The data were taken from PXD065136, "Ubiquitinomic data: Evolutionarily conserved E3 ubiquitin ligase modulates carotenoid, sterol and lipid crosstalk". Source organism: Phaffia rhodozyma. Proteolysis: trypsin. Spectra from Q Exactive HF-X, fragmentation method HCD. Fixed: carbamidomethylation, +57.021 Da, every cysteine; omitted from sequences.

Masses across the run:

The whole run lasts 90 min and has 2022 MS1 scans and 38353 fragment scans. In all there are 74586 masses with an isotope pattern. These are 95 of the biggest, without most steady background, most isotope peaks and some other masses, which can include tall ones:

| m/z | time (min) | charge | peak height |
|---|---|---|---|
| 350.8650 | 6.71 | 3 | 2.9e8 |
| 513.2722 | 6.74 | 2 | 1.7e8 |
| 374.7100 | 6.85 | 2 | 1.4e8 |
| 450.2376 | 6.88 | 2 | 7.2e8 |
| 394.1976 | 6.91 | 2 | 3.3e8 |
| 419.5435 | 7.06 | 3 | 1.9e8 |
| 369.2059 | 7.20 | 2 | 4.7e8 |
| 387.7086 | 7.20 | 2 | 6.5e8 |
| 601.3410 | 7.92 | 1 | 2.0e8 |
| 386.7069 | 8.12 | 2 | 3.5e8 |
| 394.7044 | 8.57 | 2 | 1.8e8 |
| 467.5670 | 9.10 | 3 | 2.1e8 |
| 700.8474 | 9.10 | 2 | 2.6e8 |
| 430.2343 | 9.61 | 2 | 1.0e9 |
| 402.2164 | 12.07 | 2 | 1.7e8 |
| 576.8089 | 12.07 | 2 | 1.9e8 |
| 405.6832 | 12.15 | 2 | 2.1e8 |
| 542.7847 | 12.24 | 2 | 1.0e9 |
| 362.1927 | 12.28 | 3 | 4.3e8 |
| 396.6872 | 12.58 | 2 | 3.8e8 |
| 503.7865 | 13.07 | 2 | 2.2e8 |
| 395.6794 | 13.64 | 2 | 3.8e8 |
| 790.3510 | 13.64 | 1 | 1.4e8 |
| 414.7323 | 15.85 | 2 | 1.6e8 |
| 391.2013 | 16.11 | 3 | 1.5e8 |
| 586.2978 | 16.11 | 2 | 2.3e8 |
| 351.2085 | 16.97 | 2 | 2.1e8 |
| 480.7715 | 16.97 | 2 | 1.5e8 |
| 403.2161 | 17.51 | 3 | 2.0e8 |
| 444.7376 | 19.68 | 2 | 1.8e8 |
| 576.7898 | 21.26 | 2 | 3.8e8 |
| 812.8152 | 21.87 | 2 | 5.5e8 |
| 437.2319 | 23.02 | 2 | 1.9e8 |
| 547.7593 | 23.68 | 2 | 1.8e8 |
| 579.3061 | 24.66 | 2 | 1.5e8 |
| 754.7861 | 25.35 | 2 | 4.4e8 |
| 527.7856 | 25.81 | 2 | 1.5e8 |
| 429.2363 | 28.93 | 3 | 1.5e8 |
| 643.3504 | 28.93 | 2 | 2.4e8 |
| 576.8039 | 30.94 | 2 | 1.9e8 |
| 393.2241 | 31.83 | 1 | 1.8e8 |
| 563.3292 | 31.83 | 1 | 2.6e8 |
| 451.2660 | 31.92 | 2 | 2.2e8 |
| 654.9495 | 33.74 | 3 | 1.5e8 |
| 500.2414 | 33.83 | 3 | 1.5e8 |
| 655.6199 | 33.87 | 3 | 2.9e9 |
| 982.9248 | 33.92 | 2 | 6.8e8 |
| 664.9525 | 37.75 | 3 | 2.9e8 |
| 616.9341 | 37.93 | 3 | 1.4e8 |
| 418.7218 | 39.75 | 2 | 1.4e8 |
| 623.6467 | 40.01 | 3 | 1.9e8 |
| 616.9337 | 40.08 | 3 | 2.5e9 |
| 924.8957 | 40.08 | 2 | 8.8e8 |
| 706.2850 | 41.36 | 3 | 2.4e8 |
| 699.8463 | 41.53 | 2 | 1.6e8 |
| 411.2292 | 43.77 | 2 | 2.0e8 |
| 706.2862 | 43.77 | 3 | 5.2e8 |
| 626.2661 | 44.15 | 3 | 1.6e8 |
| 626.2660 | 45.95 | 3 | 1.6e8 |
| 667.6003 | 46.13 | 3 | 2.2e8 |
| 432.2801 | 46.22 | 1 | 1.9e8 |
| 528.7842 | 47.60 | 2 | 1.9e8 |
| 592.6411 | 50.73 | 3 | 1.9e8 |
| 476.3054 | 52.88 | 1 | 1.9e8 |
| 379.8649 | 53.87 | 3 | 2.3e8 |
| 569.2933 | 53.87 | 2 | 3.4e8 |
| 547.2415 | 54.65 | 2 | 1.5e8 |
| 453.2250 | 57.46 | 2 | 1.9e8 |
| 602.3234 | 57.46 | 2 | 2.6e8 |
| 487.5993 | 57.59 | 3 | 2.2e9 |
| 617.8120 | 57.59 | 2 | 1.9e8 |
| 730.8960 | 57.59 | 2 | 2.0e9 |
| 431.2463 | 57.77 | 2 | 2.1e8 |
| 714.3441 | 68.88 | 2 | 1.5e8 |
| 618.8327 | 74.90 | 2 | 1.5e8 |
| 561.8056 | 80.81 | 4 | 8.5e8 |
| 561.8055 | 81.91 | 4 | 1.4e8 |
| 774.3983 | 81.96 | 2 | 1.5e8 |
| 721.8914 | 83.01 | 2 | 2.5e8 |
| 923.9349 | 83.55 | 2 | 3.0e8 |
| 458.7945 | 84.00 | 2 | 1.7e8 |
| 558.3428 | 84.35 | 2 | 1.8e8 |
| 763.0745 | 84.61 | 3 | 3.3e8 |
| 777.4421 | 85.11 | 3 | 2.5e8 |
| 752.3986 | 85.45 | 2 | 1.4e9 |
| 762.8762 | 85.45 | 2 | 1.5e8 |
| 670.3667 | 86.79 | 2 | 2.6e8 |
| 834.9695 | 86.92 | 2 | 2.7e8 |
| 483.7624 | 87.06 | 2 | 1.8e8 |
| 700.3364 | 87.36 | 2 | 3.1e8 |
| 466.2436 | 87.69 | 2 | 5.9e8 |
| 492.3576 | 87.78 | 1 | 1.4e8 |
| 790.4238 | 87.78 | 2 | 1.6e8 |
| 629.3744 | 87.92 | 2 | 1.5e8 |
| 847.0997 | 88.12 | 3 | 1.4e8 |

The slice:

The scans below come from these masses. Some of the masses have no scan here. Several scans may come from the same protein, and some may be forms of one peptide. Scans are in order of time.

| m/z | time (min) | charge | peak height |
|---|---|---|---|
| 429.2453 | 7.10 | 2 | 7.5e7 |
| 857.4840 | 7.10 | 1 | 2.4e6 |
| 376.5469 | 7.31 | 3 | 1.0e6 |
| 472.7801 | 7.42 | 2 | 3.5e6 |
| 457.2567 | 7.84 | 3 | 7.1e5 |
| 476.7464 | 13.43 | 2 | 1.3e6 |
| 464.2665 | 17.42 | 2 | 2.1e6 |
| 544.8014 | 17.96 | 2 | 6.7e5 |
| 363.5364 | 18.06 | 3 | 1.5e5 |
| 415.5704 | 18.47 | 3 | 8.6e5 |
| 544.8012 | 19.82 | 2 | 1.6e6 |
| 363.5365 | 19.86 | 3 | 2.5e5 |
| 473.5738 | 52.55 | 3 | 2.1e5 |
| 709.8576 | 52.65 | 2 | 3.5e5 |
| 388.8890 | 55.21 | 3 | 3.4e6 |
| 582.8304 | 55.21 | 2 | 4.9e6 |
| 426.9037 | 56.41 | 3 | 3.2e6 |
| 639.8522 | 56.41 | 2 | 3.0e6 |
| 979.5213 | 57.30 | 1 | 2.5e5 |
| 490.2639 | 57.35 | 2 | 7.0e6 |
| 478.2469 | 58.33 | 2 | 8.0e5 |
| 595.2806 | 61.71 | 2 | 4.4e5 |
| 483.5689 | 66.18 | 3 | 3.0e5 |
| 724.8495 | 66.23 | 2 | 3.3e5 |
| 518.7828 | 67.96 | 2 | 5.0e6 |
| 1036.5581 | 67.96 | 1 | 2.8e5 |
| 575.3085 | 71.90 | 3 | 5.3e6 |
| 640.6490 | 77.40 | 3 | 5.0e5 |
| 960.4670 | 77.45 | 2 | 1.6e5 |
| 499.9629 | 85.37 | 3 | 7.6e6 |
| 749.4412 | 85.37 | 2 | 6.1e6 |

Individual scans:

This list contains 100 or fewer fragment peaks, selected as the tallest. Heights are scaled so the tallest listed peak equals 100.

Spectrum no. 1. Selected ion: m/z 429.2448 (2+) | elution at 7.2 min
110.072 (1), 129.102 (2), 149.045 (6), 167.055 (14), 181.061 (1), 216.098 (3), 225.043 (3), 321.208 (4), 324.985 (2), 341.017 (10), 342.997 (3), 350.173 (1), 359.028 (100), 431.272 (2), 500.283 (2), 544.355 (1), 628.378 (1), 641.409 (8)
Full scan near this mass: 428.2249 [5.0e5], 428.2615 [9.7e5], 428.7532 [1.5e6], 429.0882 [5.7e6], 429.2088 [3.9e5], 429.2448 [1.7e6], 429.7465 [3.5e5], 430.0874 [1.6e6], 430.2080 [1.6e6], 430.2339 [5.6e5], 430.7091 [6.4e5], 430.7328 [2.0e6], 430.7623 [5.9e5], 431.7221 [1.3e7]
Identified fragments: 500.283 [y4], 628.378 [y5]
What it could be:
* TQKPEVR: probable
Source protein: Ribosome biogenesis protein RLP24 (A0A0F7SGX5, Phaffia rhodozyma)

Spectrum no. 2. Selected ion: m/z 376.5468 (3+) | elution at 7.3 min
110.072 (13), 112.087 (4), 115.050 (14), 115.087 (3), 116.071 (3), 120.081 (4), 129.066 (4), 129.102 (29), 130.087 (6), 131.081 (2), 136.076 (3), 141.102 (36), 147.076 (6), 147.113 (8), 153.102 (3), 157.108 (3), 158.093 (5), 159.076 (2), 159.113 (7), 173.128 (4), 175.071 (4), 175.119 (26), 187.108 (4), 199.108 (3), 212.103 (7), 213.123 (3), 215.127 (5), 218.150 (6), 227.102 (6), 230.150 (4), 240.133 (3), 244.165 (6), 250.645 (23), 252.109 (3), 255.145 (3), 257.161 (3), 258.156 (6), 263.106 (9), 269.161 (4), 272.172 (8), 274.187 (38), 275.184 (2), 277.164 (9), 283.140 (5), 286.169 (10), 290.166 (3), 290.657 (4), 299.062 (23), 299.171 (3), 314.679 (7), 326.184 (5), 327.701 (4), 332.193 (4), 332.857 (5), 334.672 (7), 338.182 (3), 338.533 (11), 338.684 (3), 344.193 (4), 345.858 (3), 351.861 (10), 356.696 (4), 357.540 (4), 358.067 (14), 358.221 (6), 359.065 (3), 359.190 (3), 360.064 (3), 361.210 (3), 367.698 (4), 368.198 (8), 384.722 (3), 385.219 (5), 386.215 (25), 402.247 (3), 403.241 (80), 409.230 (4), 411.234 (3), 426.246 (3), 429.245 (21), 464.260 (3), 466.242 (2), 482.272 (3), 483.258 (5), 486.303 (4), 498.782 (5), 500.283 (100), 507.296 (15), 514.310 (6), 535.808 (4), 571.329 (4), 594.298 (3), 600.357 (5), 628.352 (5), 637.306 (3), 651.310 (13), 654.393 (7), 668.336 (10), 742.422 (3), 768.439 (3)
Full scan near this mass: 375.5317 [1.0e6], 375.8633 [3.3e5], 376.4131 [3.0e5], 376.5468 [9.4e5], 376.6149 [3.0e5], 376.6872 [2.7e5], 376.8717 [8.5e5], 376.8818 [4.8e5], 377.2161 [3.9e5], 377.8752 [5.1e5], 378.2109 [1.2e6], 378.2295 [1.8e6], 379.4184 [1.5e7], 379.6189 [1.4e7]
Identified fragments: 112.087 [imm R-NH3], 157.108 [y1-H2O], 158.093 [y1-NH3], 175.119 [y1], 250.645 [y4 2+], 257.161 [y2-NH3], 258.156 [b2], 274.187 [y2], 314.679 [b4 2+], 358.221 [a3], 385.219 [y3-H2O], 386.215 [b3], 482.272 [y4-H2O], 483.258 [y4-NH3], 500.283 [y4], 600.357 [a4], 628.352 [b4], 742.422 [y5]
What it could be:
* RTQK(gg)PEVR: favoured
Source protein: Ribosome biogenesis protein RLP24 (A0A0F7SGX5, Phaffia rhodozyma), if the peptide is right

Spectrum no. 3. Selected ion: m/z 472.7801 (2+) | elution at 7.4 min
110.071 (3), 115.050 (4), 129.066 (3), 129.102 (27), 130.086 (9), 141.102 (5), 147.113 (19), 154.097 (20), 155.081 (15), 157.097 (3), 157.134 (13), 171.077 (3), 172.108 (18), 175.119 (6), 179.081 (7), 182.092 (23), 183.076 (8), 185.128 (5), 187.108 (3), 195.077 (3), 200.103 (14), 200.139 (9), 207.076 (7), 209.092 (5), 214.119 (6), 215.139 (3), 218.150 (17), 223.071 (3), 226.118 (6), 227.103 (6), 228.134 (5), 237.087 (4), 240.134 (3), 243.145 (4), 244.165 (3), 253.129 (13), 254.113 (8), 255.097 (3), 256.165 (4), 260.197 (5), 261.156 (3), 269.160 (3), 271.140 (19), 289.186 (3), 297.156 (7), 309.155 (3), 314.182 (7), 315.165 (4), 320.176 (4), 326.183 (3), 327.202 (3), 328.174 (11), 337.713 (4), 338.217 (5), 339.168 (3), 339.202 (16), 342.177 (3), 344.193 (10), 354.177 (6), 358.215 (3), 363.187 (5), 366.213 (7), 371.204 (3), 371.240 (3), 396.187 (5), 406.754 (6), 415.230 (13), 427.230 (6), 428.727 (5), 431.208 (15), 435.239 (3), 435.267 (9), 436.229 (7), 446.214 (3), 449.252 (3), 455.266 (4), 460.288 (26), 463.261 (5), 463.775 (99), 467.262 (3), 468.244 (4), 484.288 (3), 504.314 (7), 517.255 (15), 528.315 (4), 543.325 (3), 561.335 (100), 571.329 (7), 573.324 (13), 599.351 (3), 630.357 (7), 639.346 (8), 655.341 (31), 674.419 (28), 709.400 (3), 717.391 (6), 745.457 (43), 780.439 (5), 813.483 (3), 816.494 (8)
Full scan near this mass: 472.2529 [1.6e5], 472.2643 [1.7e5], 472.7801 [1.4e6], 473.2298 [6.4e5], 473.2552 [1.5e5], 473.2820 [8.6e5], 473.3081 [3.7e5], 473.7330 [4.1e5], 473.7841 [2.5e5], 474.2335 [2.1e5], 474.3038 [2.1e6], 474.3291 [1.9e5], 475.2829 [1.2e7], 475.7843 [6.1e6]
Identified fragments: 129.102 [y1-H2O], 130.086 [y1-NH3], 147.113 [y1], 157.134 [internal-AI-CO], 172.108 [a2], 182.092 [b2-H2O], 183.076 [b2-NH3], 185.128 [internal-AI], 200.103 [b2], 200.139 [y2-H2O], 215.139 [internal-IT], 218.150 [y2], 243.145 [a3], 253.129 [b3-H2O], 254.113 [b3-NH3], 256.165 [internal-AAI], 271.140 [b3], 314.182 [internal-K(gg)A], 326.183 [internal-TK(gg)-H2O], 337.713 [y5 2+], 344.193 [internal-TK(gg)], 366.213 [b4-H2O], 415.230 [internal-TK(gg)A], 460.288 [y3], 463.775 [precursor-H2O 2+], 467.262 [b5-H2O], 468.244 [b5-NH3], 528.315 [internal-AITK(gg)], 543.325 [y4-H2O], 561.335 [y4], 674.419 [y5], 709.400 [b6-H2O], 745.457 [y6], 780.439 [b7-H2O], 816.494 [y7]
What it could be:
* QAAITK(gg)AK: secure
Source protein: Ribosome biogenesis protein RLP24 (A0A0F7SGX5, Phaffia rhodozyma)

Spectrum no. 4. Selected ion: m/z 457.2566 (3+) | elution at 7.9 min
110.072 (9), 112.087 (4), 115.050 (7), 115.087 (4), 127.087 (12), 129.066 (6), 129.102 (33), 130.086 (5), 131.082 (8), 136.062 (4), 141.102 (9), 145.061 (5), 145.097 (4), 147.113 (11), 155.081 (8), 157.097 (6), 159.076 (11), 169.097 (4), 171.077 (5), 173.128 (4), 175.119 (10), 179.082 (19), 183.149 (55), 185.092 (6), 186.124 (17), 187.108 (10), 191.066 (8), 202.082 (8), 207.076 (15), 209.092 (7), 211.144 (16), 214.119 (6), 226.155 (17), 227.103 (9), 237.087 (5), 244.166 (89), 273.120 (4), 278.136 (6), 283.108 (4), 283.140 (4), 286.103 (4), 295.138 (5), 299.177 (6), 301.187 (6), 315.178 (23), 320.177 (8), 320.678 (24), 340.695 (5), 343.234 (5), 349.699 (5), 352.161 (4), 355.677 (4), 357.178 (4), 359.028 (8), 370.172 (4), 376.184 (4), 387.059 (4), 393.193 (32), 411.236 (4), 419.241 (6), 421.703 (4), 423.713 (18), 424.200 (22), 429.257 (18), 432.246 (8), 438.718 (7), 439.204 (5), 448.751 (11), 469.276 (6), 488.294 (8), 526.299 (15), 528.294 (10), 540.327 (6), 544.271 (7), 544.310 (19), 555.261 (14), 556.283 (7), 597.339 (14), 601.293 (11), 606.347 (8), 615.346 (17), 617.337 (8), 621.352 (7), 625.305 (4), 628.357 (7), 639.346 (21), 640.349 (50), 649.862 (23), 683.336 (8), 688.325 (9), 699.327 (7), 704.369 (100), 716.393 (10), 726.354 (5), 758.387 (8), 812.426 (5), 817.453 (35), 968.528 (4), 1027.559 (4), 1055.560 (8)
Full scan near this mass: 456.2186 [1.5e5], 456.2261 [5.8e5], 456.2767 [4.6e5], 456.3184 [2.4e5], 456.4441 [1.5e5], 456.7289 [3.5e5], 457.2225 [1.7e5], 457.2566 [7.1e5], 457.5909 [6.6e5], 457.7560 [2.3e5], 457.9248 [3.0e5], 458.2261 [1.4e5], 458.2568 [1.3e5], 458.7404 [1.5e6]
Identified fragments: 112.087 [imm R-NH3], 129.102 [y1-H2O], 130.086 [y1-NH3], 131.082 [a2], 147.113 [y1], 159.076 [b2], 226.155 [y2-H2O], 244.166 [y2], 273.120 [internal-ASN], 315.178 [b3], 343.234 [y3], 349.699 [y7-H2O 2+], 526.299 [y5-H2O], 528.294 [y9 2+], 544.310 [y5], 597.339 [y6-H2O], 606.347 [y10 2+], 615.346 [y6], 649.862 [y11 2+], 716.393 [y7]
What it could be:
* ASRPK(gg)TASNVPK: secure
Source protein: Ribosome biogenesis protein RLP24 (A0A0F7SGX5, Phaffia rhodozyma)

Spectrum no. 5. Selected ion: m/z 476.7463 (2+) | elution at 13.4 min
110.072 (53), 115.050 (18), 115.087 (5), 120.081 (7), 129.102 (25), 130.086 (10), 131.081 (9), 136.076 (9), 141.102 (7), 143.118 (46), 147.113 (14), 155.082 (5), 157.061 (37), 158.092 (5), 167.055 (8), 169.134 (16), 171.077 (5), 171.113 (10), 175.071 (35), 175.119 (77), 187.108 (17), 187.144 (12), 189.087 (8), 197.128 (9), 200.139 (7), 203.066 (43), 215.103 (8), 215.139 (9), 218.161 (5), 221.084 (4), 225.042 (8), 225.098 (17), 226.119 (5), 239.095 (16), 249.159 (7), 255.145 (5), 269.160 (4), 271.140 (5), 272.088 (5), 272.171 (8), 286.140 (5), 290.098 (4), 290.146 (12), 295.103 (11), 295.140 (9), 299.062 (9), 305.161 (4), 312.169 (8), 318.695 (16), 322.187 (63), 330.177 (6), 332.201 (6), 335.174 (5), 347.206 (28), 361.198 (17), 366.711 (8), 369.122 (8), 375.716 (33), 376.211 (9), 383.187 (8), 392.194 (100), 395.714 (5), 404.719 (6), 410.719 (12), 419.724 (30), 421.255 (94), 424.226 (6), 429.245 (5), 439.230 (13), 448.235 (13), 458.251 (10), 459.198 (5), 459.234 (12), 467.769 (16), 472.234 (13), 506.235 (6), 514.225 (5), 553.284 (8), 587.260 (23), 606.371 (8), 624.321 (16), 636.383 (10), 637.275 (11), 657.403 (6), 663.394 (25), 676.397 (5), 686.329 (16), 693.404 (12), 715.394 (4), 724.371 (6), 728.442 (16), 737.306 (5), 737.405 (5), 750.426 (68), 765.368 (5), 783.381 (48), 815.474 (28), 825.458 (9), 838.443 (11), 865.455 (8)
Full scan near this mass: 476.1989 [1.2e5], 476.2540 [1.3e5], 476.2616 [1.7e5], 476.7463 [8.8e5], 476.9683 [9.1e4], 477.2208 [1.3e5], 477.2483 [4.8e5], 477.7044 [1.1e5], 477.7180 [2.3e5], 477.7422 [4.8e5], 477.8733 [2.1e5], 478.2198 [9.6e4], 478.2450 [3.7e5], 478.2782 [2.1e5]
Identified fragments: 120.081 [imm F], 158.092 [y1-NH3], 175.071 [a2], 175.119 [y1], 203.066 [b2], 272.088 [b3-H2O], 290.098 [b3], 305.161 [y2-NH3], 322.187 [y2], 332.201 [y4 2+], 366.711 [y5-H2O 2+], 375.716 [y5 2+], 421.255 [y3], 424.226 [y6-H2O 2+], 429.245 [internal-SK(gg)V], 514.225 [b4-H2O], 663.394 [y4], 750.426 [y5], 865.455 [y6]
What it could be:
* SDSK(gg)VFR: secure
Source protein: Ribosome biogenesis protein RLP24 (A0A0F7SGX5, Phaffia rhodozyma)

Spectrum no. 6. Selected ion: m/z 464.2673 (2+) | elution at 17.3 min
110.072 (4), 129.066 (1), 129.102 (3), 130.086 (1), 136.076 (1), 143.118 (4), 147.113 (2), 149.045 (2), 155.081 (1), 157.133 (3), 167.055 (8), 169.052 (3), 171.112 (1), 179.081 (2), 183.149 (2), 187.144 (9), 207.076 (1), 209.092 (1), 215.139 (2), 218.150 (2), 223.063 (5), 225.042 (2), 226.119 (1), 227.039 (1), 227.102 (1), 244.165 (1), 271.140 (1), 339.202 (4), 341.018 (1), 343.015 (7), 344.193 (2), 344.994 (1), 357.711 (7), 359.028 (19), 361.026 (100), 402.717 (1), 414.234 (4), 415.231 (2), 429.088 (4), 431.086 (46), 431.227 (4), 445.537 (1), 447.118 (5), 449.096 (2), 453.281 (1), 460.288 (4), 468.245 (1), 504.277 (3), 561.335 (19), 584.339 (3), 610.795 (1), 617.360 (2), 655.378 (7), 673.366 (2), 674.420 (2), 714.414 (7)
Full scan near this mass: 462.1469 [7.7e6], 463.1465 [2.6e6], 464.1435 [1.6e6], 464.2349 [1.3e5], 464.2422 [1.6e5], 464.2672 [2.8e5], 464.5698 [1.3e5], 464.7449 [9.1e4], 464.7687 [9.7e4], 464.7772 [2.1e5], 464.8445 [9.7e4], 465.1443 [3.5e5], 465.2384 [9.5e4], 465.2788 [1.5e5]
Against scan 3, the neutral mass is about 17.03 Da lighter. Recurring here: scan 3's y1, y2, y3, y4 and y5.
Identified fragments: 129.102 [y1-H2O], 130.086 [y1-NH3], 147.113 [y1], 155.081 [a2], 218.150 [y2], 226.119 [a3], 460.288 [y3], 468.245 [b5], 561.335 [y4], 674.420 [y5]
What it could be:
* (pyro)-QAAITK(gg)AK: probable
Source protein: Ribosome biogenesis protein RLP24 (A0A0F7SGX5, Phaffia rhodozyma)

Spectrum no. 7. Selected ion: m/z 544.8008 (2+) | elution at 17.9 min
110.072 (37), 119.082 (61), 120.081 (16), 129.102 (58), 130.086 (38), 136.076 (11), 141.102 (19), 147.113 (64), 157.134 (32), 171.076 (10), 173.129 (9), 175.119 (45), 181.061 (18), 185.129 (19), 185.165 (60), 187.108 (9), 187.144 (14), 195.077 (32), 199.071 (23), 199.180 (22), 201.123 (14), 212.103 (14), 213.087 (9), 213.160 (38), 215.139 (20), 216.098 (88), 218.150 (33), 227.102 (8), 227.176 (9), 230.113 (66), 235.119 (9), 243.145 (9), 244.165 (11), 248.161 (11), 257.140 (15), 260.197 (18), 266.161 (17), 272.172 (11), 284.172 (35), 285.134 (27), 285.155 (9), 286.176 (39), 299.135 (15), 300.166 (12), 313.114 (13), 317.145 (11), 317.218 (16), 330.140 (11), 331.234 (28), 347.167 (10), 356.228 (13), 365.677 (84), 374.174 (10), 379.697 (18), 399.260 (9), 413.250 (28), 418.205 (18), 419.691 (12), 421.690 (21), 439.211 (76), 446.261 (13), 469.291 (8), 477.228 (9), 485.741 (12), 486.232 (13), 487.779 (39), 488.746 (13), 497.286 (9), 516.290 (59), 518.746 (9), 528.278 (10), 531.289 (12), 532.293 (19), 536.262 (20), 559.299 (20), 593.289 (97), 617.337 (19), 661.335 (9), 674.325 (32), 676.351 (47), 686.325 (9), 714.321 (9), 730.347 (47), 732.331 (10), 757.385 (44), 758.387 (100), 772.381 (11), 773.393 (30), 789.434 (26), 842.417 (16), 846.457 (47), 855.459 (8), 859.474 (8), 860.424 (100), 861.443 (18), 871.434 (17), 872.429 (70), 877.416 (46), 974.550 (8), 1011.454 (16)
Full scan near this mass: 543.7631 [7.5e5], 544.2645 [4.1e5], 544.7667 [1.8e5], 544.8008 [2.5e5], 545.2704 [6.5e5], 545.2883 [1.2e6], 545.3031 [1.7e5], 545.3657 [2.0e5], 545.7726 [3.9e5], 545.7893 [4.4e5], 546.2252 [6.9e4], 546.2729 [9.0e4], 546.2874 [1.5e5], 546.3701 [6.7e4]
Identified fragments: 129.102 [y1-H2O], 130.086 [y1-NH3], 147.113 [y1], 201.123 [y2-NH3], 218.150 [y2], 272.172 [a2], 300.166 [b2], 317.218 [y3], 413.250 [b3], 446.261 [y4], 676.351 [y6], 772.381 [b6], 789.434 [y7], 846.457 [y8]
What it could be:
* K(gg)GITEEVAK: probable
Source protein: Ribosome biogenesis protein RLP24 (A0A0F7SGX5, Phaffia rhodozyma)
Likely interfering peptide: SQNPELAGDR (2+), giving 175.119 [y1], 216.098 [b2], 330.140 [b3], 347.167 [y3], 418.205 [y4], 531.289 [y5], 757.385 [y7]

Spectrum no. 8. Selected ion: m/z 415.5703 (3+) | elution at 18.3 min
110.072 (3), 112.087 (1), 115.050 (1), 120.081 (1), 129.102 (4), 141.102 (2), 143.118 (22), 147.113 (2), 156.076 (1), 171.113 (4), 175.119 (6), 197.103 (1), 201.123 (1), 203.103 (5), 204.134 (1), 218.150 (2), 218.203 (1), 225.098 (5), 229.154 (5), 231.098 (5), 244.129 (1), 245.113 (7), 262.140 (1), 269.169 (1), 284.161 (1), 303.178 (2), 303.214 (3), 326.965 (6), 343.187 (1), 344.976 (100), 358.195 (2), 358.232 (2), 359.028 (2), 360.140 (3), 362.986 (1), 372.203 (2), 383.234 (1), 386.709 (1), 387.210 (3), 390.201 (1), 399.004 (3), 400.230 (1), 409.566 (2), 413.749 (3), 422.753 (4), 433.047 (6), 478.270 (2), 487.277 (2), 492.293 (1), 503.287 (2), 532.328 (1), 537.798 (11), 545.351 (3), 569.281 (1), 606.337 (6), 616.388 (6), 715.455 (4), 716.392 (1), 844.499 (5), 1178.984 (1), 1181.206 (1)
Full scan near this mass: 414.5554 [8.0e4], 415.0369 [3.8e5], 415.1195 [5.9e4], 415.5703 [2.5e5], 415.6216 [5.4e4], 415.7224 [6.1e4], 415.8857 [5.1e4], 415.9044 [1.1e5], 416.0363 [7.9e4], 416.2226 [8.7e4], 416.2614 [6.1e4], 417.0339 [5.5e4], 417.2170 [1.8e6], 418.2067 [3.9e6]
Identified fragments: 112.087 [imm R-NH3], 143.118 [a2], 171.113 [b2], 175.119 [y1], 303.214 [y2], 358.232 [y5 2+], 360.140 [internal-TEE], 409.566 [precursor-H2O 3+], 413.749 [y6-H2O 2+], 422.753 [y6 2+], 478.270 [y7-H2O 2+], 487.277 [y7 2+], 537.798 [y8 2+], 545.351 [y3], 616.388 [y4], 715.455 [y5], 844.499 [y6]
What it could be:
* GITEEVAK(gg)KR: favoured
* GITEEVAKK(gg)R: outside chance
The site of the modification is ambiguous.
Source protein: Ribosome biogenesis protein RLP24 (A0A0F7SGX5, Phaffia rhodozyma)

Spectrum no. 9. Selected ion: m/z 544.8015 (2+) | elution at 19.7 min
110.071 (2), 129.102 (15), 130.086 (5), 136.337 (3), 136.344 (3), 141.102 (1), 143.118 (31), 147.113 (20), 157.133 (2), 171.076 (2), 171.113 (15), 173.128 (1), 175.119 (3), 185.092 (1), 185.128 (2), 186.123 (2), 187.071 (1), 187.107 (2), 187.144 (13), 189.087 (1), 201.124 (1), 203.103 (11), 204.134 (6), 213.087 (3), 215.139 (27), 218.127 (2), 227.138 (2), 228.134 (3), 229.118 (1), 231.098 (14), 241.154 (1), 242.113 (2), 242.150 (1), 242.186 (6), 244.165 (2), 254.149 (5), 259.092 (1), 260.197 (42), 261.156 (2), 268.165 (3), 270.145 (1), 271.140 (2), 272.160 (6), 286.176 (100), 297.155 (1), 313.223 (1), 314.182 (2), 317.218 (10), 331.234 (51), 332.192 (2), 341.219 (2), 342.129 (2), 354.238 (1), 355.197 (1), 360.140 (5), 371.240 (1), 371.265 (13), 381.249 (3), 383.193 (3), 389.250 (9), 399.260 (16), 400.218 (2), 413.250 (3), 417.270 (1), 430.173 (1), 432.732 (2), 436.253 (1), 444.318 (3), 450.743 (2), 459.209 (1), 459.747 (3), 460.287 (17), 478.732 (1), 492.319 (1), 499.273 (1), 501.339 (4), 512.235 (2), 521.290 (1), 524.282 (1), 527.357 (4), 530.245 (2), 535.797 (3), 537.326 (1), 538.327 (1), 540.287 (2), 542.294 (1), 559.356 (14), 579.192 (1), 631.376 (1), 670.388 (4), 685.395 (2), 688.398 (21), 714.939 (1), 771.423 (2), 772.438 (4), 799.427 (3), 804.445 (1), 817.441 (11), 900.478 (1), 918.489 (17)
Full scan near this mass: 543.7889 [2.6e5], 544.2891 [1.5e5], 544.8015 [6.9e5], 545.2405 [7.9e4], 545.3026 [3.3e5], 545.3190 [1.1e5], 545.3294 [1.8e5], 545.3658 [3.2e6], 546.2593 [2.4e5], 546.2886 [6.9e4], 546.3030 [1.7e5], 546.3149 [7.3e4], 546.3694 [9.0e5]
Identified fragments: 129.102 [y1-H2O], 130.086 [y1-NH3], 143.118 [a2], 147.113 [y1], 171.113 [b2], 244.165 [a3], 254.149 [b3-H2O], 272.160 [b3], 342.129 [internal-TEE-H2O], 360.140 [internal-TEE], 371.240 [y2-H2O], 383.193 [b4-H2O], 389.250 [y2], 400.218 [y6-H2O 2+], 413.250 [internal-VAK(gg)], 450.743 [y7-H2O 2+], 459.209 [internal-TEEV], 459.747 [y7 2+], 460.287 [y3], 512.235 [b5-H2O], 530.245 [b5], 535.797 [precursor-H2O 2+], 542.294 [internal-EVAK(gg)], 559.356 [y4], 670.388 [y5-H2O], 688.398 [y5], 799.427 [y6-H2O], 817.441 [y6], 900.478 [y7-H2O], 918.489 [y7]
What it could be:
* GITEEVAK(gg)K: secure
Source protein: Ribosome biogenesis protein RLP24 (A0A0F7SGX5, Phaffia rhodozyma)

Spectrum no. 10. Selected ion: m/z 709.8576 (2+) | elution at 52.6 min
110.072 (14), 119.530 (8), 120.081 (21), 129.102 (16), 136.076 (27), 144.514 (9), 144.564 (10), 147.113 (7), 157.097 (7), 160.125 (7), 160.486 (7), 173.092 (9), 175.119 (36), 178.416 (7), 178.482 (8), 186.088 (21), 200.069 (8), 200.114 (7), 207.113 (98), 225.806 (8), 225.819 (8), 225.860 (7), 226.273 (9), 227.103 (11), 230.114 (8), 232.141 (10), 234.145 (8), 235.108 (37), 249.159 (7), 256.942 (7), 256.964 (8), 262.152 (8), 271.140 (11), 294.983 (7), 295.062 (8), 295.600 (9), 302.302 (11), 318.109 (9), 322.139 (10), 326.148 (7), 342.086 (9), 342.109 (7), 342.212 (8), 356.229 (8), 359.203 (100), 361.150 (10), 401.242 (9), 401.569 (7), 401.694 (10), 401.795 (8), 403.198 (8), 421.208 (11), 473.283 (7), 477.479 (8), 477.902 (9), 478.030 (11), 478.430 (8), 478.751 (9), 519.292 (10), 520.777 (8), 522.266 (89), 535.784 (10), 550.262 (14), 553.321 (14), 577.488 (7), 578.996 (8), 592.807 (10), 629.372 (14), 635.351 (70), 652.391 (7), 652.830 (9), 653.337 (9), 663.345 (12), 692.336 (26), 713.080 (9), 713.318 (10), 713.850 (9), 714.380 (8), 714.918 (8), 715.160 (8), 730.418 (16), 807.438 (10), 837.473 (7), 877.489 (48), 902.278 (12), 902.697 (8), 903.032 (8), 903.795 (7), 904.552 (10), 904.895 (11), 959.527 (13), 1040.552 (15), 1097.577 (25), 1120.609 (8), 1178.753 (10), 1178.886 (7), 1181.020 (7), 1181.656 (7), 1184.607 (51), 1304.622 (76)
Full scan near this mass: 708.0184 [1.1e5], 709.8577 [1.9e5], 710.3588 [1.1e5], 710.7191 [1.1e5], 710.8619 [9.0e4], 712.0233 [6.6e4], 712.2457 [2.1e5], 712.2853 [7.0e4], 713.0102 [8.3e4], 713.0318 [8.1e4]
Identified fragments: 120.081 [imm F], 136.076 [imm Y], 175.119 [y1], 207.113 [a2], 235.108 [b2], 262.152 [y2], 322.139 [b3], 356.229 [internal-K(gg)I], 359.203 [y3], 361.150 [b4-H2O], 519.292 [internal-YK(gg)I], 520.777 [y7 2+], 522.266 [y4], 550.262 [internal-SGYK(gg)], 592.807 [y9 2+], 635.351 [y5], 877.489 [y6], 1040.552 [y7], 1097.577 [y8], 1184.607 [y9]
What it could be:
* SFSGYK(gg)IYPSR: secure
Source protein: Ribosome biogenesis protein RLP24 (A0A0F7SGX5, Phaffia rhodozyma)

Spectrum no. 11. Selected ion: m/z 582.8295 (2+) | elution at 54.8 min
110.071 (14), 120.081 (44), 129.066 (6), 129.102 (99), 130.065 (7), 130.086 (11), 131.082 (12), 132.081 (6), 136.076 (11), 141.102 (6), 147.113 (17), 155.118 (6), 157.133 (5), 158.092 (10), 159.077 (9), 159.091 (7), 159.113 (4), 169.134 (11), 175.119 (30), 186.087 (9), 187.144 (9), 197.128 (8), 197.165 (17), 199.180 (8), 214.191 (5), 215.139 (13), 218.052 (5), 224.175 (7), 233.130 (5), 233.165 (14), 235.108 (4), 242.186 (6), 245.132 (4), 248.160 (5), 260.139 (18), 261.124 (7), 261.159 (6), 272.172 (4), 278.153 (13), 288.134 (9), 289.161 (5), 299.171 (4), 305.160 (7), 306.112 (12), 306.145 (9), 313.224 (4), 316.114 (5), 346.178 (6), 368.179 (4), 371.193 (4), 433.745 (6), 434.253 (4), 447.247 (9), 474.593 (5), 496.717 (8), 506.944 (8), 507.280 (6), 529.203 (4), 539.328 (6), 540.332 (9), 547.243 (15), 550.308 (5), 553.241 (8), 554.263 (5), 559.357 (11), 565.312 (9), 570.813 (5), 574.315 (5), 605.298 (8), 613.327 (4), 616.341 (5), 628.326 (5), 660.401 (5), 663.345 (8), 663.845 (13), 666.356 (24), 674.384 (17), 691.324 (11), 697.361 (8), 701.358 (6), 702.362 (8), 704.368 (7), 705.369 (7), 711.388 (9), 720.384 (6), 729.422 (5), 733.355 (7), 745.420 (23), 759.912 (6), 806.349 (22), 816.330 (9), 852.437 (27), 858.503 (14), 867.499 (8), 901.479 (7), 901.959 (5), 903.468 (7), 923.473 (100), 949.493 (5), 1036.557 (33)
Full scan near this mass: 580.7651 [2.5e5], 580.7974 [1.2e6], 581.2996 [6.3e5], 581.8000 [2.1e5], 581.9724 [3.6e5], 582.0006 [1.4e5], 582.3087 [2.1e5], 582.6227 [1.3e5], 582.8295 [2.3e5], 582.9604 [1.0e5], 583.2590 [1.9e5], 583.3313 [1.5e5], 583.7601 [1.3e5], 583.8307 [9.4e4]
Identified fragments: 136.076 [imm Y], 158.092 [y1-NH3], 159.091 [imm W], 175.119 [y1], 214.191 [a2], 224.175 [b2-H2O], 242.186 [b2], 313.224 [b3], 565.312 [y4], 574.315 [precursor-NH3 2+], 666.356 [y5], 711.388 [b6-NH3], 852.437 [y6], 923.473 [y7], 1036.557 [y8]
What it could be:
* KIAWTQVYR: secure
Source protein: Ribosome biogenesis protein RLP24 (A0A0F7SGX5, Phaffia rhodozyma)

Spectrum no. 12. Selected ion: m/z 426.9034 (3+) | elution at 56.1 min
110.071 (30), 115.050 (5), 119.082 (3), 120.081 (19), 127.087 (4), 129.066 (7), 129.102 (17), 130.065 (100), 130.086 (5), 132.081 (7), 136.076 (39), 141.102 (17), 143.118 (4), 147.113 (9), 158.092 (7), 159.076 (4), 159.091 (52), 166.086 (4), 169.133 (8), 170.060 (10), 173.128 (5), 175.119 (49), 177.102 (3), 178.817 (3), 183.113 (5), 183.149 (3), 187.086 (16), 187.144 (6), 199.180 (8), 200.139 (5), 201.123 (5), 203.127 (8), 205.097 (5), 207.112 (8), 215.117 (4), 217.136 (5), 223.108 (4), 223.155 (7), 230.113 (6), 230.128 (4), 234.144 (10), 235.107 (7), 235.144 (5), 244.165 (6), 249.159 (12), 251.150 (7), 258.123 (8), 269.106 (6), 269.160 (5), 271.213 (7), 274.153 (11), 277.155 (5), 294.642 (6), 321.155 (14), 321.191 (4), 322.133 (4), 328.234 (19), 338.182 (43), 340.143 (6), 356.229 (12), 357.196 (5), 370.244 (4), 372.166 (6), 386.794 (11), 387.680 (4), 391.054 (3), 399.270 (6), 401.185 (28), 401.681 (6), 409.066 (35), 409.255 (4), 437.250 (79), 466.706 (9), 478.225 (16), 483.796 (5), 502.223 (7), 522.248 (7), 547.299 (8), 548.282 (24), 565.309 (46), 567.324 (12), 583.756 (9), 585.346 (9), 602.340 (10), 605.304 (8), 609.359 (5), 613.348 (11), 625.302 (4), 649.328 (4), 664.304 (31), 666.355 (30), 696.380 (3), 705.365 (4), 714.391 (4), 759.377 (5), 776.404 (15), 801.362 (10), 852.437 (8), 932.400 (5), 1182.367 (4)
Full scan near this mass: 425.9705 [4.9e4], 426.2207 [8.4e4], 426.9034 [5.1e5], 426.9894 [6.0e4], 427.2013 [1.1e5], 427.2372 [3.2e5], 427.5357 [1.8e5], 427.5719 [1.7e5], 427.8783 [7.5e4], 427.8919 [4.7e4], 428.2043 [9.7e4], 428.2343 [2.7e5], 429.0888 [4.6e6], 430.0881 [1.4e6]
Relative to scan 11, the neutral mass is about 114.04 Da heavier. Recurring here: scan 11's y1, y4, y5 and y6. Shifted by that mass: that scan's b2 to 356.229.
Identified fragments: 136.076 [imm Y], 158.092 [y1-NH3], 159.091 [imm W], 175.119 [y1], 321.155 [y2-NH3], 328.234 [a2], 338.182 [y2], 356.229 [b2], 399.270 [a3], 409.255 [b3-H2O], 437.250 [y3], 547.299 [y4-H2O], 548.282 [y4-NH3], 565.309 [y4], 585.346 [a4], 613.348 [b4], 649.328 [y5-NH3], 666.355 [y5], 696.380 [b5-H2O], 714.391 [b5], 852.437 [y6]
What it could be:
* K(gg)IAWTQVYR: secure
Source protein: Ribosome biogenesis protein RLP24 (A0A0F7SGX5, Phaffia rhodozyma)
Likely interfering peptide: IYAMHWSTDR (3+), giving 277.155 [b2], 478.225 [y4], 664.304 [y5], 801.362 [y6], 932.400 [y7]

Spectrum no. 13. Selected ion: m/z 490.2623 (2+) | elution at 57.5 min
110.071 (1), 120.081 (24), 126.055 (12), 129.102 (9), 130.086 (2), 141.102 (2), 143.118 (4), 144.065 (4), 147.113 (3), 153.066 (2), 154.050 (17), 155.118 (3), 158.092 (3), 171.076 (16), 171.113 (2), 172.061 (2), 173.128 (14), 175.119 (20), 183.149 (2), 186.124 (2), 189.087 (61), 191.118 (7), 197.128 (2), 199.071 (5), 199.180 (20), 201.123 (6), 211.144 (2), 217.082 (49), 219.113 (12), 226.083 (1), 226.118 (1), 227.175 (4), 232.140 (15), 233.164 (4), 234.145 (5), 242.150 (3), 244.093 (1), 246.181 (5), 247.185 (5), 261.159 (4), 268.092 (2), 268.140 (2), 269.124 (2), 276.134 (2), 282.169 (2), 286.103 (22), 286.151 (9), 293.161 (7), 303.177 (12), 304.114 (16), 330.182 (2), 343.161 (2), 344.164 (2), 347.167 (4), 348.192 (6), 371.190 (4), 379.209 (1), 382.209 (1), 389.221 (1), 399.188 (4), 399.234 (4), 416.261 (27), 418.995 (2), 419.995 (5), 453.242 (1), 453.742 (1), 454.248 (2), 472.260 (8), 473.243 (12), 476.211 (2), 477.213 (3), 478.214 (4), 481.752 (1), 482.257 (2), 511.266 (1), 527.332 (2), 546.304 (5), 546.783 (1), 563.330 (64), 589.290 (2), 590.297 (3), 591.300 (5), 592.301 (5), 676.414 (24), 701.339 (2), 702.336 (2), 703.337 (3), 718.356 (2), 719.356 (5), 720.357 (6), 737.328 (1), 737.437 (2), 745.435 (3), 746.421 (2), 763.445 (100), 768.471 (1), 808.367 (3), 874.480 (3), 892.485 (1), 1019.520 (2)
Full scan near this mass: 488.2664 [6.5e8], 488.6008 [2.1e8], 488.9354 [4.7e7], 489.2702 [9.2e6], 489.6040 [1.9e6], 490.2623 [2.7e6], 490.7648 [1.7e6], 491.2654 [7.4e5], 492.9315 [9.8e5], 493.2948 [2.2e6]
Identified fragments: 120.081 [imm F], 158.092 [y1-NH3], 173.128 [internal-SL-CO], 175.119 [y1], 189.087 [a2], 199.071 [b2-H2O], 201.123 [internal-SL], 217.082 [b2], 233.164 [internal-LF-CO], 242.150 [internal-LQ], 261.159 [internal-LF], 282.169 [y4 2+], 286.103 [b3-H2O], 286.151 [y2-NH3], 303.177 [y2], 304.114 [b3], 330.182 [internal-SLF-H2O], 348.192 [internal-SLF], 389.221 [internal-FLQ], 399.188 [b4-H2O], 399.234 [y3-NH3], 416.261 [y3], 481.752 [precursor-NH3 2+], 482.257 [precursor-NH3 2+ isotope], 546.304 [y4-NH3], 563.330 [y4], 676.414 [y5], 745.435 [y6-H2O], 746.421 [y6-NH3], 763.445 [y6], 874.480 [y7-H2O], 892.485 [y7]
What it could be:
* SESLFLQR: secure
Source protein: Ribosome biogenesis protein RLP24 (A0A0F7SGX5, Phaffia rhodozyma)

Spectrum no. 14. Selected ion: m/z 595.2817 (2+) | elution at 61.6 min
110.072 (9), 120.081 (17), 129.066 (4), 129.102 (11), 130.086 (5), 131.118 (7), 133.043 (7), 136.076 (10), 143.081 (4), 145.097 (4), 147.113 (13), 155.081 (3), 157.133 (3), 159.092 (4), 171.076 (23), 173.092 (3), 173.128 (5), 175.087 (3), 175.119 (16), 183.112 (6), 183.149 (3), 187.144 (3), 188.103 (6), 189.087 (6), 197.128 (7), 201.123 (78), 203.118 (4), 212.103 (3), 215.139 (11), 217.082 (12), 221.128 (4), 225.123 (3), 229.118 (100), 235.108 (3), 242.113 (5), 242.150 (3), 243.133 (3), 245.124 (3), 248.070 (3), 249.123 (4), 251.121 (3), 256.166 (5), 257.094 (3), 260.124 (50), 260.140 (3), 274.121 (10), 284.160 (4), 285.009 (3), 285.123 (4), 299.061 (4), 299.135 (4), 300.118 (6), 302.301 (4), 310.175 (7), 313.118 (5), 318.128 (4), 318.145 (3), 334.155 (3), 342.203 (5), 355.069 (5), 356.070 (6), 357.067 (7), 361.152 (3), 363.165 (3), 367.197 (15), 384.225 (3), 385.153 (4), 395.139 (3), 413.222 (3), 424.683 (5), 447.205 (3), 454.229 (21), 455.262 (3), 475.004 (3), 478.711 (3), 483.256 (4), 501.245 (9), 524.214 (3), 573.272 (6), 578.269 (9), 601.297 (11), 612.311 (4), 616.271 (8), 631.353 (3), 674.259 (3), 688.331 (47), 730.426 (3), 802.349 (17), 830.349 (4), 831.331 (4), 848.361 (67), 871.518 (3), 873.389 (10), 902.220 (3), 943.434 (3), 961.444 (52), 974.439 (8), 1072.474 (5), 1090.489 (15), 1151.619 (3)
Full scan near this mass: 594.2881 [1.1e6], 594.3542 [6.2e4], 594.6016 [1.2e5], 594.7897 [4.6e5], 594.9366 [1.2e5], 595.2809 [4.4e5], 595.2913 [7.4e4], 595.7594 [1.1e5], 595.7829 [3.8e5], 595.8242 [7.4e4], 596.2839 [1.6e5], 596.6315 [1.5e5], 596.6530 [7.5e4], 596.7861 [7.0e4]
Identified fragments: 120.081 [imm F], 129.102 [y1-H2O], 130.086 [y1-NH3], 133.043 [imm C(cam)], 136.076 [imm Y], 147.113 [y1], 201.123 [a2], 215.139 [internal-EI-CO], 225.123 [internal-EI-H2O], 229.118 [b2], 235.108 [internal-SF], 243.133 [internal-EI], 248.070 [internal-CS], 274.121 [internal-IC], 310.175 [y2], 342.203 [b3], 361.152 [internal-ICS], 367.197 [y3], 395.139 [internal-CSF], 424.683 [y7 2+], 454.229 [y4], 601.297 [y5], 688.331 [y6], 830.349 [y7-H2O], 831.331 [y7-NH3], 848.361 [y7], 943.434 [y8-H2O], 961.444 [y8], 1072.474 [y9-H2O], 1090.489 [y9]
What it could be:
* VEICSFSGYK: secure
Source protein: Ribosome biogenesis protein RLP24 (A0A0F7SGX5, Phaffia rhodozyma)
Likely interfering peptide: TDTAWDYYR (2+), giving 175.119 [y1], 217.082 [b2], 318.128 [b3], 501.245 [y3], 616.271 [y4], 802.349 [y5], 873.389 [y6], 974.439 [y7]

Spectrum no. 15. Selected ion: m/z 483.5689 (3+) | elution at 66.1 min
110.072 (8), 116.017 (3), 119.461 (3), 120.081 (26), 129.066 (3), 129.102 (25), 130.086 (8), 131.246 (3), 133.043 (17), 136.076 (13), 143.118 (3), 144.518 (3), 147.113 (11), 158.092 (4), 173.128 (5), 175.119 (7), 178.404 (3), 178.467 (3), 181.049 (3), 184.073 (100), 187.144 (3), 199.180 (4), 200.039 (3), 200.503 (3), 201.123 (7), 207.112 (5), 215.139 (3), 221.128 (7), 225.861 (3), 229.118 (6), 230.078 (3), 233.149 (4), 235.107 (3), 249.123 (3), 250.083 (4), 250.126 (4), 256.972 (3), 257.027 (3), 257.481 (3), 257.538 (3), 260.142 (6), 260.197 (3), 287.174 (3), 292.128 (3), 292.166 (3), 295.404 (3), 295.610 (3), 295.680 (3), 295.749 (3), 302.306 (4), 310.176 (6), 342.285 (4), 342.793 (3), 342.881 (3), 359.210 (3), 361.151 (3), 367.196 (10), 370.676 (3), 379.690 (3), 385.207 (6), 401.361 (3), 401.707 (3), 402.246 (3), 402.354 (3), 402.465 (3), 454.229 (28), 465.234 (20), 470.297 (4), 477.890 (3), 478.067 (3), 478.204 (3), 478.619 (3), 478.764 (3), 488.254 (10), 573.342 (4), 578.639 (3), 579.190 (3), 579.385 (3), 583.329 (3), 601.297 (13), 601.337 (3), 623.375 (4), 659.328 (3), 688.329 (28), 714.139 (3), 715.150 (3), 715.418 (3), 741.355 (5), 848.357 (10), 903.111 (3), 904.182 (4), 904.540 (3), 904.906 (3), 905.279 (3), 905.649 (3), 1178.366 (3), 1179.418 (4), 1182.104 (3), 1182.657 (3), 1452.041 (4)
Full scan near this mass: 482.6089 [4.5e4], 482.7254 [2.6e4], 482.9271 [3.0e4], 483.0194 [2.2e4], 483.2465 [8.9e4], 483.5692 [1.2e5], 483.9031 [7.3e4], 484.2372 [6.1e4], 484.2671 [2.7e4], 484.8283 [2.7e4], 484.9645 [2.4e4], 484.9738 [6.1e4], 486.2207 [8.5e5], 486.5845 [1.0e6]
Relative to scan 14, the neutral mass is about 259.14 Da heavier. The peaks in common include scan 14's y1, y2, y3, y4, y5, y6 and y7. Shifted by that mass: that scan's b2 to 488.254 (b4 here), b3 to 601.337 (b5 here).
Identified fragments: 120.081 [imm F], 129.102 [y1-H2O], 130.086 [y1-NH3], 133.043 [imm C(cam)], 136.076 [imm Y], 147.113 [y1], 260.142 [b2], 292.128 [internal-FSG], 292.166 [b5-H2O 2+], 310.176 [y2], 359.210 [b3], 361.151 [internal-ICS], 367.196 [y3], 454.229 [y4], 470.297 [internal-KVEI], 477.890 [precursor-NH3 3+], 488.254 [b4], 573.342 [a5], 583.329 [b5-H2O], 601.297 [y5], 601.337 [b5], 659.328 [y11 2+], 688.329 [y6], 848.357 [y7]
What it could be:
* MKVEICSFSGYK: secure
Source protein: Ribosome biogenesis protein RLP24 (A0A0F7SGX5, Phaffia rhodozyma)

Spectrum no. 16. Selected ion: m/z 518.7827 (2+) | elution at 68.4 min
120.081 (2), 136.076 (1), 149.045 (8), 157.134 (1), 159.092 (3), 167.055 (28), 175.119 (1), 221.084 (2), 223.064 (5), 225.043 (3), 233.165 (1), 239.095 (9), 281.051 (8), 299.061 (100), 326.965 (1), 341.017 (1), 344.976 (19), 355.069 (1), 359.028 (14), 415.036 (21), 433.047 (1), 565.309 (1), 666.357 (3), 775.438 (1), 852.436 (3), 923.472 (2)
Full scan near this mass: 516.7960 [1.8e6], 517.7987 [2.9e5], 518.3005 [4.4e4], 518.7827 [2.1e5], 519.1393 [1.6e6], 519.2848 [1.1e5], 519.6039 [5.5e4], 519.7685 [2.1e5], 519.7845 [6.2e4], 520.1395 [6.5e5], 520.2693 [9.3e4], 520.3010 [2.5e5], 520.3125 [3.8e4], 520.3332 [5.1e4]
Relative to scan 11, the neutral mass is about 128.09 Da lighter. Recurring here: scan 11's y1, y4, y5, y6 and y7.
Identified fragments: 136.076 [imm Y], 157.134 [a2], 159.092 [imm W], 175.119 [y1], 565.309 [y4], 666.357 [y5], 852.436 [y6], 923.472 [y7]
What it could be:
* IAWTQVYR: probable
Source protein: Ribosome biogenesis protein RLP24 (A0A0F7SGX5, Phaffia rhodozyma)

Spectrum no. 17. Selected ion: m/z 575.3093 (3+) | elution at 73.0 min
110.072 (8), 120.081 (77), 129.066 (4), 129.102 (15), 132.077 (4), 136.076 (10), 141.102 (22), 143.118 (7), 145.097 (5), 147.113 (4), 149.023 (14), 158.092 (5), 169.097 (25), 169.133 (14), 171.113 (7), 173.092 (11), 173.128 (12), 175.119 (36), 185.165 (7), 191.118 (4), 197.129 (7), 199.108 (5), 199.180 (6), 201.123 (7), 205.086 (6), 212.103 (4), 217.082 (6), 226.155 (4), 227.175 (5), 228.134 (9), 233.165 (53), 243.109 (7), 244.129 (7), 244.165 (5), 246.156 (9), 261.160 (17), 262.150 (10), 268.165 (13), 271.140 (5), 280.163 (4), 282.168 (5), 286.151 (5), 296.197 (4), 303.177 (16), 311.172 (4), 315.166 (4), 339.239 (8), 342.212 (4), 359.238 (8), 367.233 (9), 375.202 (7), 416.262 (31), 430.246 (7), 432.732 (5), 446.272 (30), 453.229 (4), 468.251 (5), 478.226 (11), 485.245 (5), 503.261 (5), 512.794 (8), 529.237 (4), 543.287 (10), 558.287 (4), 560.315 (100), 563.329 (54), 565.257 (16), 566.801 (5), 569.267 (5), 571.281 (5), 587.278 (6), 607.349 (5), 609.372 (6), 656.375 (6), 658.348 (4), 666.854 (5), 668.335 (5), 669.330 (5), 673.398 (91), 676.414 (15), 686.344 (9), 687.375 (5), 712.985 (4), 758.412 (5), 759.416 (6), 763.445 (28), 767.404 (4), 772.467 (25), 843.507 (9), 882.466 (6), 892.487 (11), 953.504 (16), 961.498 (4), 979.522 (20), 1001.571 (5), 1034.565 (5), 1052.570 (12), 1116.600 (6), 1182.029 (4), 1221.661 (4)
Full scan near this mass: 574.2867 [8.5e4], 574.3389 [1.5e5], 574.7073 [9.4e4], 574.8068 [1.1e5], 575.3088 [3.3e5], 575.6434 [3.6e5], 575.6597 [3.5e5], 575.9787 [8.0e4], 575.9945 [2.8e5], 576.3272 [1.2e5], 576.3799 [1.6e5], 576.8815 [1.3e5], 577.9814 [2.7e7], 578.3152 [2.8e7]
Compared with scan 13, this peptide measures about 744.40 Da heavier. Recurring here: scan 13's y1, y2, y3, y4, y4 2+, y5, y6 and y7.
Identified fragments: 120.081 [imm F], 158.092 [y1-NH3], 175.119 [y1], 233.165 [a2], 261.160 [b2], 282.168 [y4 2+], 286.151 [y2-NH3], 303.177 [y2], 375.202 [b3], 416.262 [y3], 485.245 [b4-H2O], 503.261 [b4], 563.329 [y4], 587.278 [internal-QK(gg)SE], 666.854 [y10-NH3 2+], 676.414 [y5], 763.445 [y6], 892.487 [y7], 979.522 [y8], 1221.661 [y9]
What it could be:
* FLNQK(gg)SESLFLQR: secure
Source protein: Ribosome biogenesis protein RLP24 (A0A0F7SGX5, Phaffia rhodozyma)

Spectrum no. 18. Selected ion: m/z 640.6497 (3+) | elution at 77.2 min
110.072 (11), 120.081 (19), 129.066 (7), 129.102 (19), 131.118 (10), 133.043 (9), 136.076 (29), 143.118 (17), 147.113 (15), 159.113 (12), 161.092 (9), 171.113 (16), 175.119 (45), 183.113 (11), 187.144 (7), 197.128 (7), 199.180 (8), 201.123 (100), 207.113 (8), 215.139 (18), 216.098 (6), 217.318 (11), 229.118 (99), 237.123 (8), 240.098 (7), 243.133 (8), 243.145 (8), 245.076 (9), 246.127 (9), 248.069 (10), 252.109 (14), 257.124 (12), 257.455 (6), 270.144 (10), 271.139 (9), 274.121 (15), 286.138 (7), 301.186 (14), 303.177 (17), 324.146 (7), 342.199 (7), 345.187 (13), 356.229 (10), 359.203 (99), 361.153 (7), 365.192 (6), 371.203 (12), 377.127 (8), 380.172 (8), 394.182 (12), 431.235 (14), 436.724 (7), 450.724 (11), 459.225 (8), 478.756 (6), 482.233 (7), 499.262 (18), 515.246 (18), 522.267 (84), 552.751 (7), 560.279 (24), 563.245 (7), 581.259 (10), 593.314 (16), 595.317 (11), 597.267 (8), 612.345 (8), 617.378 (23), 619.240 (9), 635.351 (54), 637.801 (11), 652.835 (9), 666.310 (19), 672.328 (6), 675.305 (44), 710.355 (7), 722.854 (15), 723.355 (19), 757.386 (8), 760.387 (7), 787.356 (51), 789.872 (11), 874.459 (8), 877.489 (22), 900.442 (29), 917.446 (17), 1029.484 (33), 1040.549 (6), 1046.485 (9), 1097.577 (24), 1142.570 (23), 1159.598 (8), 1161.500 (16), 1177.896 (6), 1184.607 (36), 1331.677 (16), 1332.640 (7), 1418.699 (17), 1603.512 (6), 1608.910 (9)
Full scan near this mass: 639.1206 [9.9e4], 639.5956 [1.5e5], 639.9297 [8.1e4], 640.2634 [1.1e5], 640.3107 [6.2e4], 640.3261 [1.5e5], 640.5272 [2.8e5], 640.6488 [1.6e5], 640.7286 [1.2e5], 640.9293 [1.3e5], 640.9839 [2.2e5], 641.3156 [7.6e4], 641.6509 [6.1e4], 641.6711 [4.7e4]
Relative to scan 10, this peptide measures about 501.23 Da heavier. Shared peaks include scan 10's y1, y3, y4, y5, y6, y7, y8 and y9.
Identified fragments: 120.081 [imm F], 133.043 [imm C(cam)], 136.076 [imm Y], 175.119 [y1], 201.123 [a2], 229.118 [b2], 342.199 [b3], 359.203 [y3], 361.153 [internal-ICS], 522.267 [y4], 635.351 [y5], 789.872 [y12 2+], 877.489 [y6], 1040.549 [y7], 1097.577 [y8], 1184.607 [y9], 1331.677 [y10], 1418.699 [y11]
What it could be:
* VEICSFSGYK(gg)IYPSR: secure
Source protein: Ribosome biogenesis protein RLP24 (A0A0F7SGX5, Phaffia rhodozyma)

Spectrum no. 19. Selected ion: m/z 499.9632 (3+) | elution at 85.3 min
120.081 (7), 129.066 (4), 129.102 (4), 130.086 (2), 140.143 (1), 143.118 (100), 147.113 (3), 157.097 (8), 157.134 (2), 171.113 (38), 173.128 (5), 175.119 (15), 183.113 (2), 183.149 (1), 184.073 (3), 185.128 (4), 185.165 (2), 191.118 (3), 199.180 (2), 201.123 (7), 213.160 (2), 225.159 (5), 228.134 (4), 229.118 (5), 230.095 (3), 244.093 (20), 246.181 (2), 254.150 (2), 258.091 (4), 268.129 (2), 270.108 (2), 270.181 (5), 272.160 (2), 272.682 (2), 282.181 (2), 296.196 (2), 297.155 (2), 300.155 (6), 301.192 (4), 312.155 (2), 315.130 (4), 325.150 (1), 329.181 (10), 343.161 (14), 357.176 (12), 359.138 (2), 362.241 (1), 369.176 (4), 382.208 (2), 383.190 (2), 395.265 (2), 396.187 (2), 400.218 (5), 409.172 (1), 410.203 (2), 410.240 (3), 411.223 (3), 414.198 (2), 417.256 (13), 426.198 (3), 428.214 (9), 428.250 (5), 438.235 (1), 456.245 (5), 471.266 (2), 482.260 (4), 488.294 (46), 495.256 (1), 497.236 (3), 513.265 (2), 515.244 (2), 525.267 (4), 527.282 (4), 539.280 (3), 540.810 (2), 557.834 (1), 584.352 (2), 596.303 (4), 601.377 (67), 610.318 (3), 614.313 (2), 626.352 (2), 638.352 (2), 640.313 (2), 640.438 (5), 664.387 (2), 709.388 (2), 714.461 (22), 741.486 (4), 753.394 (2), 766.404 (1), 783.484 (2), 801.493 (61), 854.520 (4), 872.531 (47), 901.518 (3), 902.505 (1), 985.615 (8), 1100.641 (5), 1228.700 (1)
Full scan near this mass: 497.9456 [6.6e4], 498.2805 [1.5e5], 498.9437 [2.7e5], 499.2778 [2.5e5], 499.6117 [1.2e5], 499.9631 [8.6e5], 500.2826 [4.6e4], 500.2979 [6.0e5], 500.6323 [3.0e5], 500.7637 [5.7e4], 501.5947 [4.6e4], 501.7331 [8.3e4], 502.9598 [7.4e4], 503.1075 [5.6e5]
Identified fragments: 129.066 [internal-GA], 129.102 [internal-VG-CO], 143.118 [a2], 157.097 [internal-VG], 157.134 [internal-LA-CO], 171.113 [b2], 173.128 [internal-SI-CO], 175.119 [y1], 183.113 [internal-SI-H2O], 185.128 [internal-LA], 185.165 [internal-IV-CO], 201.123 [internal-SI], 213.160 [internal-IV], 228.134 [internal-VGA], 229.118 [internal-DL], 244.093 [internal-GAD], 254.150 [internal-LAS-H2O], 270.181 [b3], 272.160 [internal-LAS], 300.155 [internal-ADL], 301.192 [y4 2+], 343.161 [internal-VGAD], 357.176 [internal-GADL], 410.240 [y11 3+], 417.256 [y2], 471.266 [y3-NH3], 488.294 [y3], 495.256 [b6-H2O], 513.265 [b6], 584.352 [y4-NH3], 601.377 [y4], 626.352 [b7], 664.387 [y12 2+], 714.461 [y5], 766.404 [b9-H2O], 783.484 [y6-H2O], 801.493 [y6], 854.520 [y7-H2O], 872.531 [y7], 985.615 [y8], 1100.641 [y9], 1228.700 [y11]
What it could be:
* GIVGADLASILAK(gg)R: secure
Source protein: Ribosome biogenesis protein RLP24 (A0A0F7SGX5, Phaffia rhodozyma)

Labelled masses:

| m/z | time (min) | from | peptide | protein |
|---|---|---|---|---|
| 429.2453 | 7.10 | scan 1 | TQKPEVR | Ribosome biogenesis protein RLP24 (A0A0F7SGX5) |
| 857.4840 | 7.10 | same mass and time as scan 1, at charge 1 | TQKPEVR | Ribosome biogenesis protein RLP24 (A0A0F7SGX5) |
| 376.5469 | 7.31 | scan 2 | RTQK(gg)PEVR (uncertain) | Ribosome biogenesis protein RLP24 (A0A0F7SGX5), if the peptide is right |
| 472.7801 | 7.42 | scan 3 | QAAITK(gg)AK | Ribosome biogenesis protein RLP24 (A0A0F7SGX5) |
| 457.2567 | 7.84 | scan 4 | ASRPK(gg)TASNVPK | Ribosome biogenesis protein RLP24 (A0A0F7SGX5) |
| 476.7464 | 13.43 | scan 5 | SDSK(gg)VFR | Ribosome biogenesis protein RLP24 (A0A0F7SGX5) |
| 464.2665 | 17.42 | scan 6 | (pyro)-QAAITK(gg)AK | Ribosome biogenesis protein RLP24 (A0A0F7SGX5) |
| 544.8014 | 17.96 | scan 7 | K(gg)GITEEVAK | Ribosome biogenesis protein RLP24 (A0A0F7SGX5) |
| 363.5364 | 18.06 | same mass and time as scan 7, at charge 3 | K(gg)GITEEVAK | Ribosome biogenesis protein RLP24 (A0A0F7SGX5) |
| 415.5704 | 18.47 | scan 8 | GITEEVAK(gg)KR (site uncertain) | Ribosome biogenesis protein RLP24 (A0A0F7SGX5) |
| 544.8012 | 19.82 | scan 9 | GITEEVAK(gg)K | Ribosome biogenesis protein RLP24 (A0A0F7SGX5) |
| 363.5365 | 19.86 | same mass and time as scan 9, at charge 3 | GITEEVAK(gg)K | Ribosome biogenesis protein RLP24 (A0A0F7SGX5) |
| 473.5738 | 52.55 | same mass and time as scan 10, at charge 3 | SFSGYK(gg)IYPSR | Ribosome biogenesis protein RLP24 (A0A0F7SGX5) |
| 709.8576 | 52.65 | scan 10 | SFSGYK(gg)IYPSR | Ribosome biogenesis protein RLP24 (A0A0F7SGX5) |
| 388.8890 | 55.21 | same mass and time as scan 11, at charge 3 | KIAWTQVYR | Ribosome biogenesis protein RLP24 (A0A0F7SGX5) |
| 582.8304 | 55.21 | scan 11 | KIAWTQVYR | Ribosome biogenesis protein RLP24 (A0A0F7SGX5) |
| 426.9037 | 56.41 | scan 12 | K(gg)IAWTQVYR | Ribosome biogenesis protein RLP24 (A0A0F7SGX5) |
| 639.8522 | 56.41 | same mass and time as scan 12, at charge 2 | K(gg)IAWTQVYR | Ribosome biogenesis protein RLP24 (A0A0F7SGX5) |
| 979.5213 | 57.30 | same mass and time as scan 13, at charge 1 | SESLFLQR | Ribosome biogenesis protein RLP24 (A0A0F7SGX5) |
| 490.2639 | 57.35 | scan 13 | SESLFLQR | Ribosome biogenesis protein RLP24 (A0A0F7SGX5) |
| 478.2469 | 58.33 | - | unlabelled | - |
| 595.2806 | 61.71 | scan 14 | VEICSFSGYK | Ribosome biogenesis protein RLP24 (A0A0F7SGX5) |
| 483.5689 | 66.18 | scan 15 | MKVEICSFSGYK | Ribosome biogenesis protein RLP24 (A0A0F7SGX5) |
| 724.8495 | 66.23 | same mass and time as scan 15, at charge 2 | MKVEICSFSGYK | Ribosome biogenesis protein RLP24 (A0A0F7SGX5) |
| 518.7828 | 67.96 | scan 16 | IAWTQVYR | Ribosome biogenesis protein RLP24 (A0A0F7SGX5) |
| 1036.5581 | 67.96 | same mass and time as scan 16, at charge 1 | IAWTQVYR | Ribosome biogenesis protein RLP24 (A0A0F7SGX5) |
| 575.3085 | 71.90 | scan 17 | FLNQK(gg)SESLFLQR | Ribosome biogenesis protein RLP24 (A0A0F7SGX5) |
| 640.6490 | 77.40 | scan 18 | VEICSFSGYK(gg)IYPSR | Ribosome biogenesis protein RLP24 (A0A0F7SGX5) |
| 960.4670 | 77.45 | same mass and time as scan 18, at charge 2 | VEICSFSGYK(gg)IYPSR | Ribosome biogenesis protein RLP24 (A0A0F7SGX5) |
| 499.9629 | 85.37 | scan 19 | GIVGADLASILAK(gg)R | Ribosome biogenesis protein RLP24 (A0A0F7SGX5) |
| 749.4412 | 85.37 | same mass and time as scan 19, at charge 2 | GIVGADLASILAK(gg)R | Ribosome biogenesis protein RLP24 (A0A0F7SGX5) |

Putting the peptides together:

- Scans 1, 3, 4, 5, 6, 7, 8, 9, 10, 11, 12, 13, 14, 15, 16, 17, 18 and 19: 16 peptides of Ribosome biogenesis protein RLP24 (A0A0F7SGX5, Phaffia rhodozyma). These scans cover residues 1-17, 24-43, 48-56, 61-71, 81-101, 106-113 and 120-131 of its 146 residues. Scan 2 may belong here too.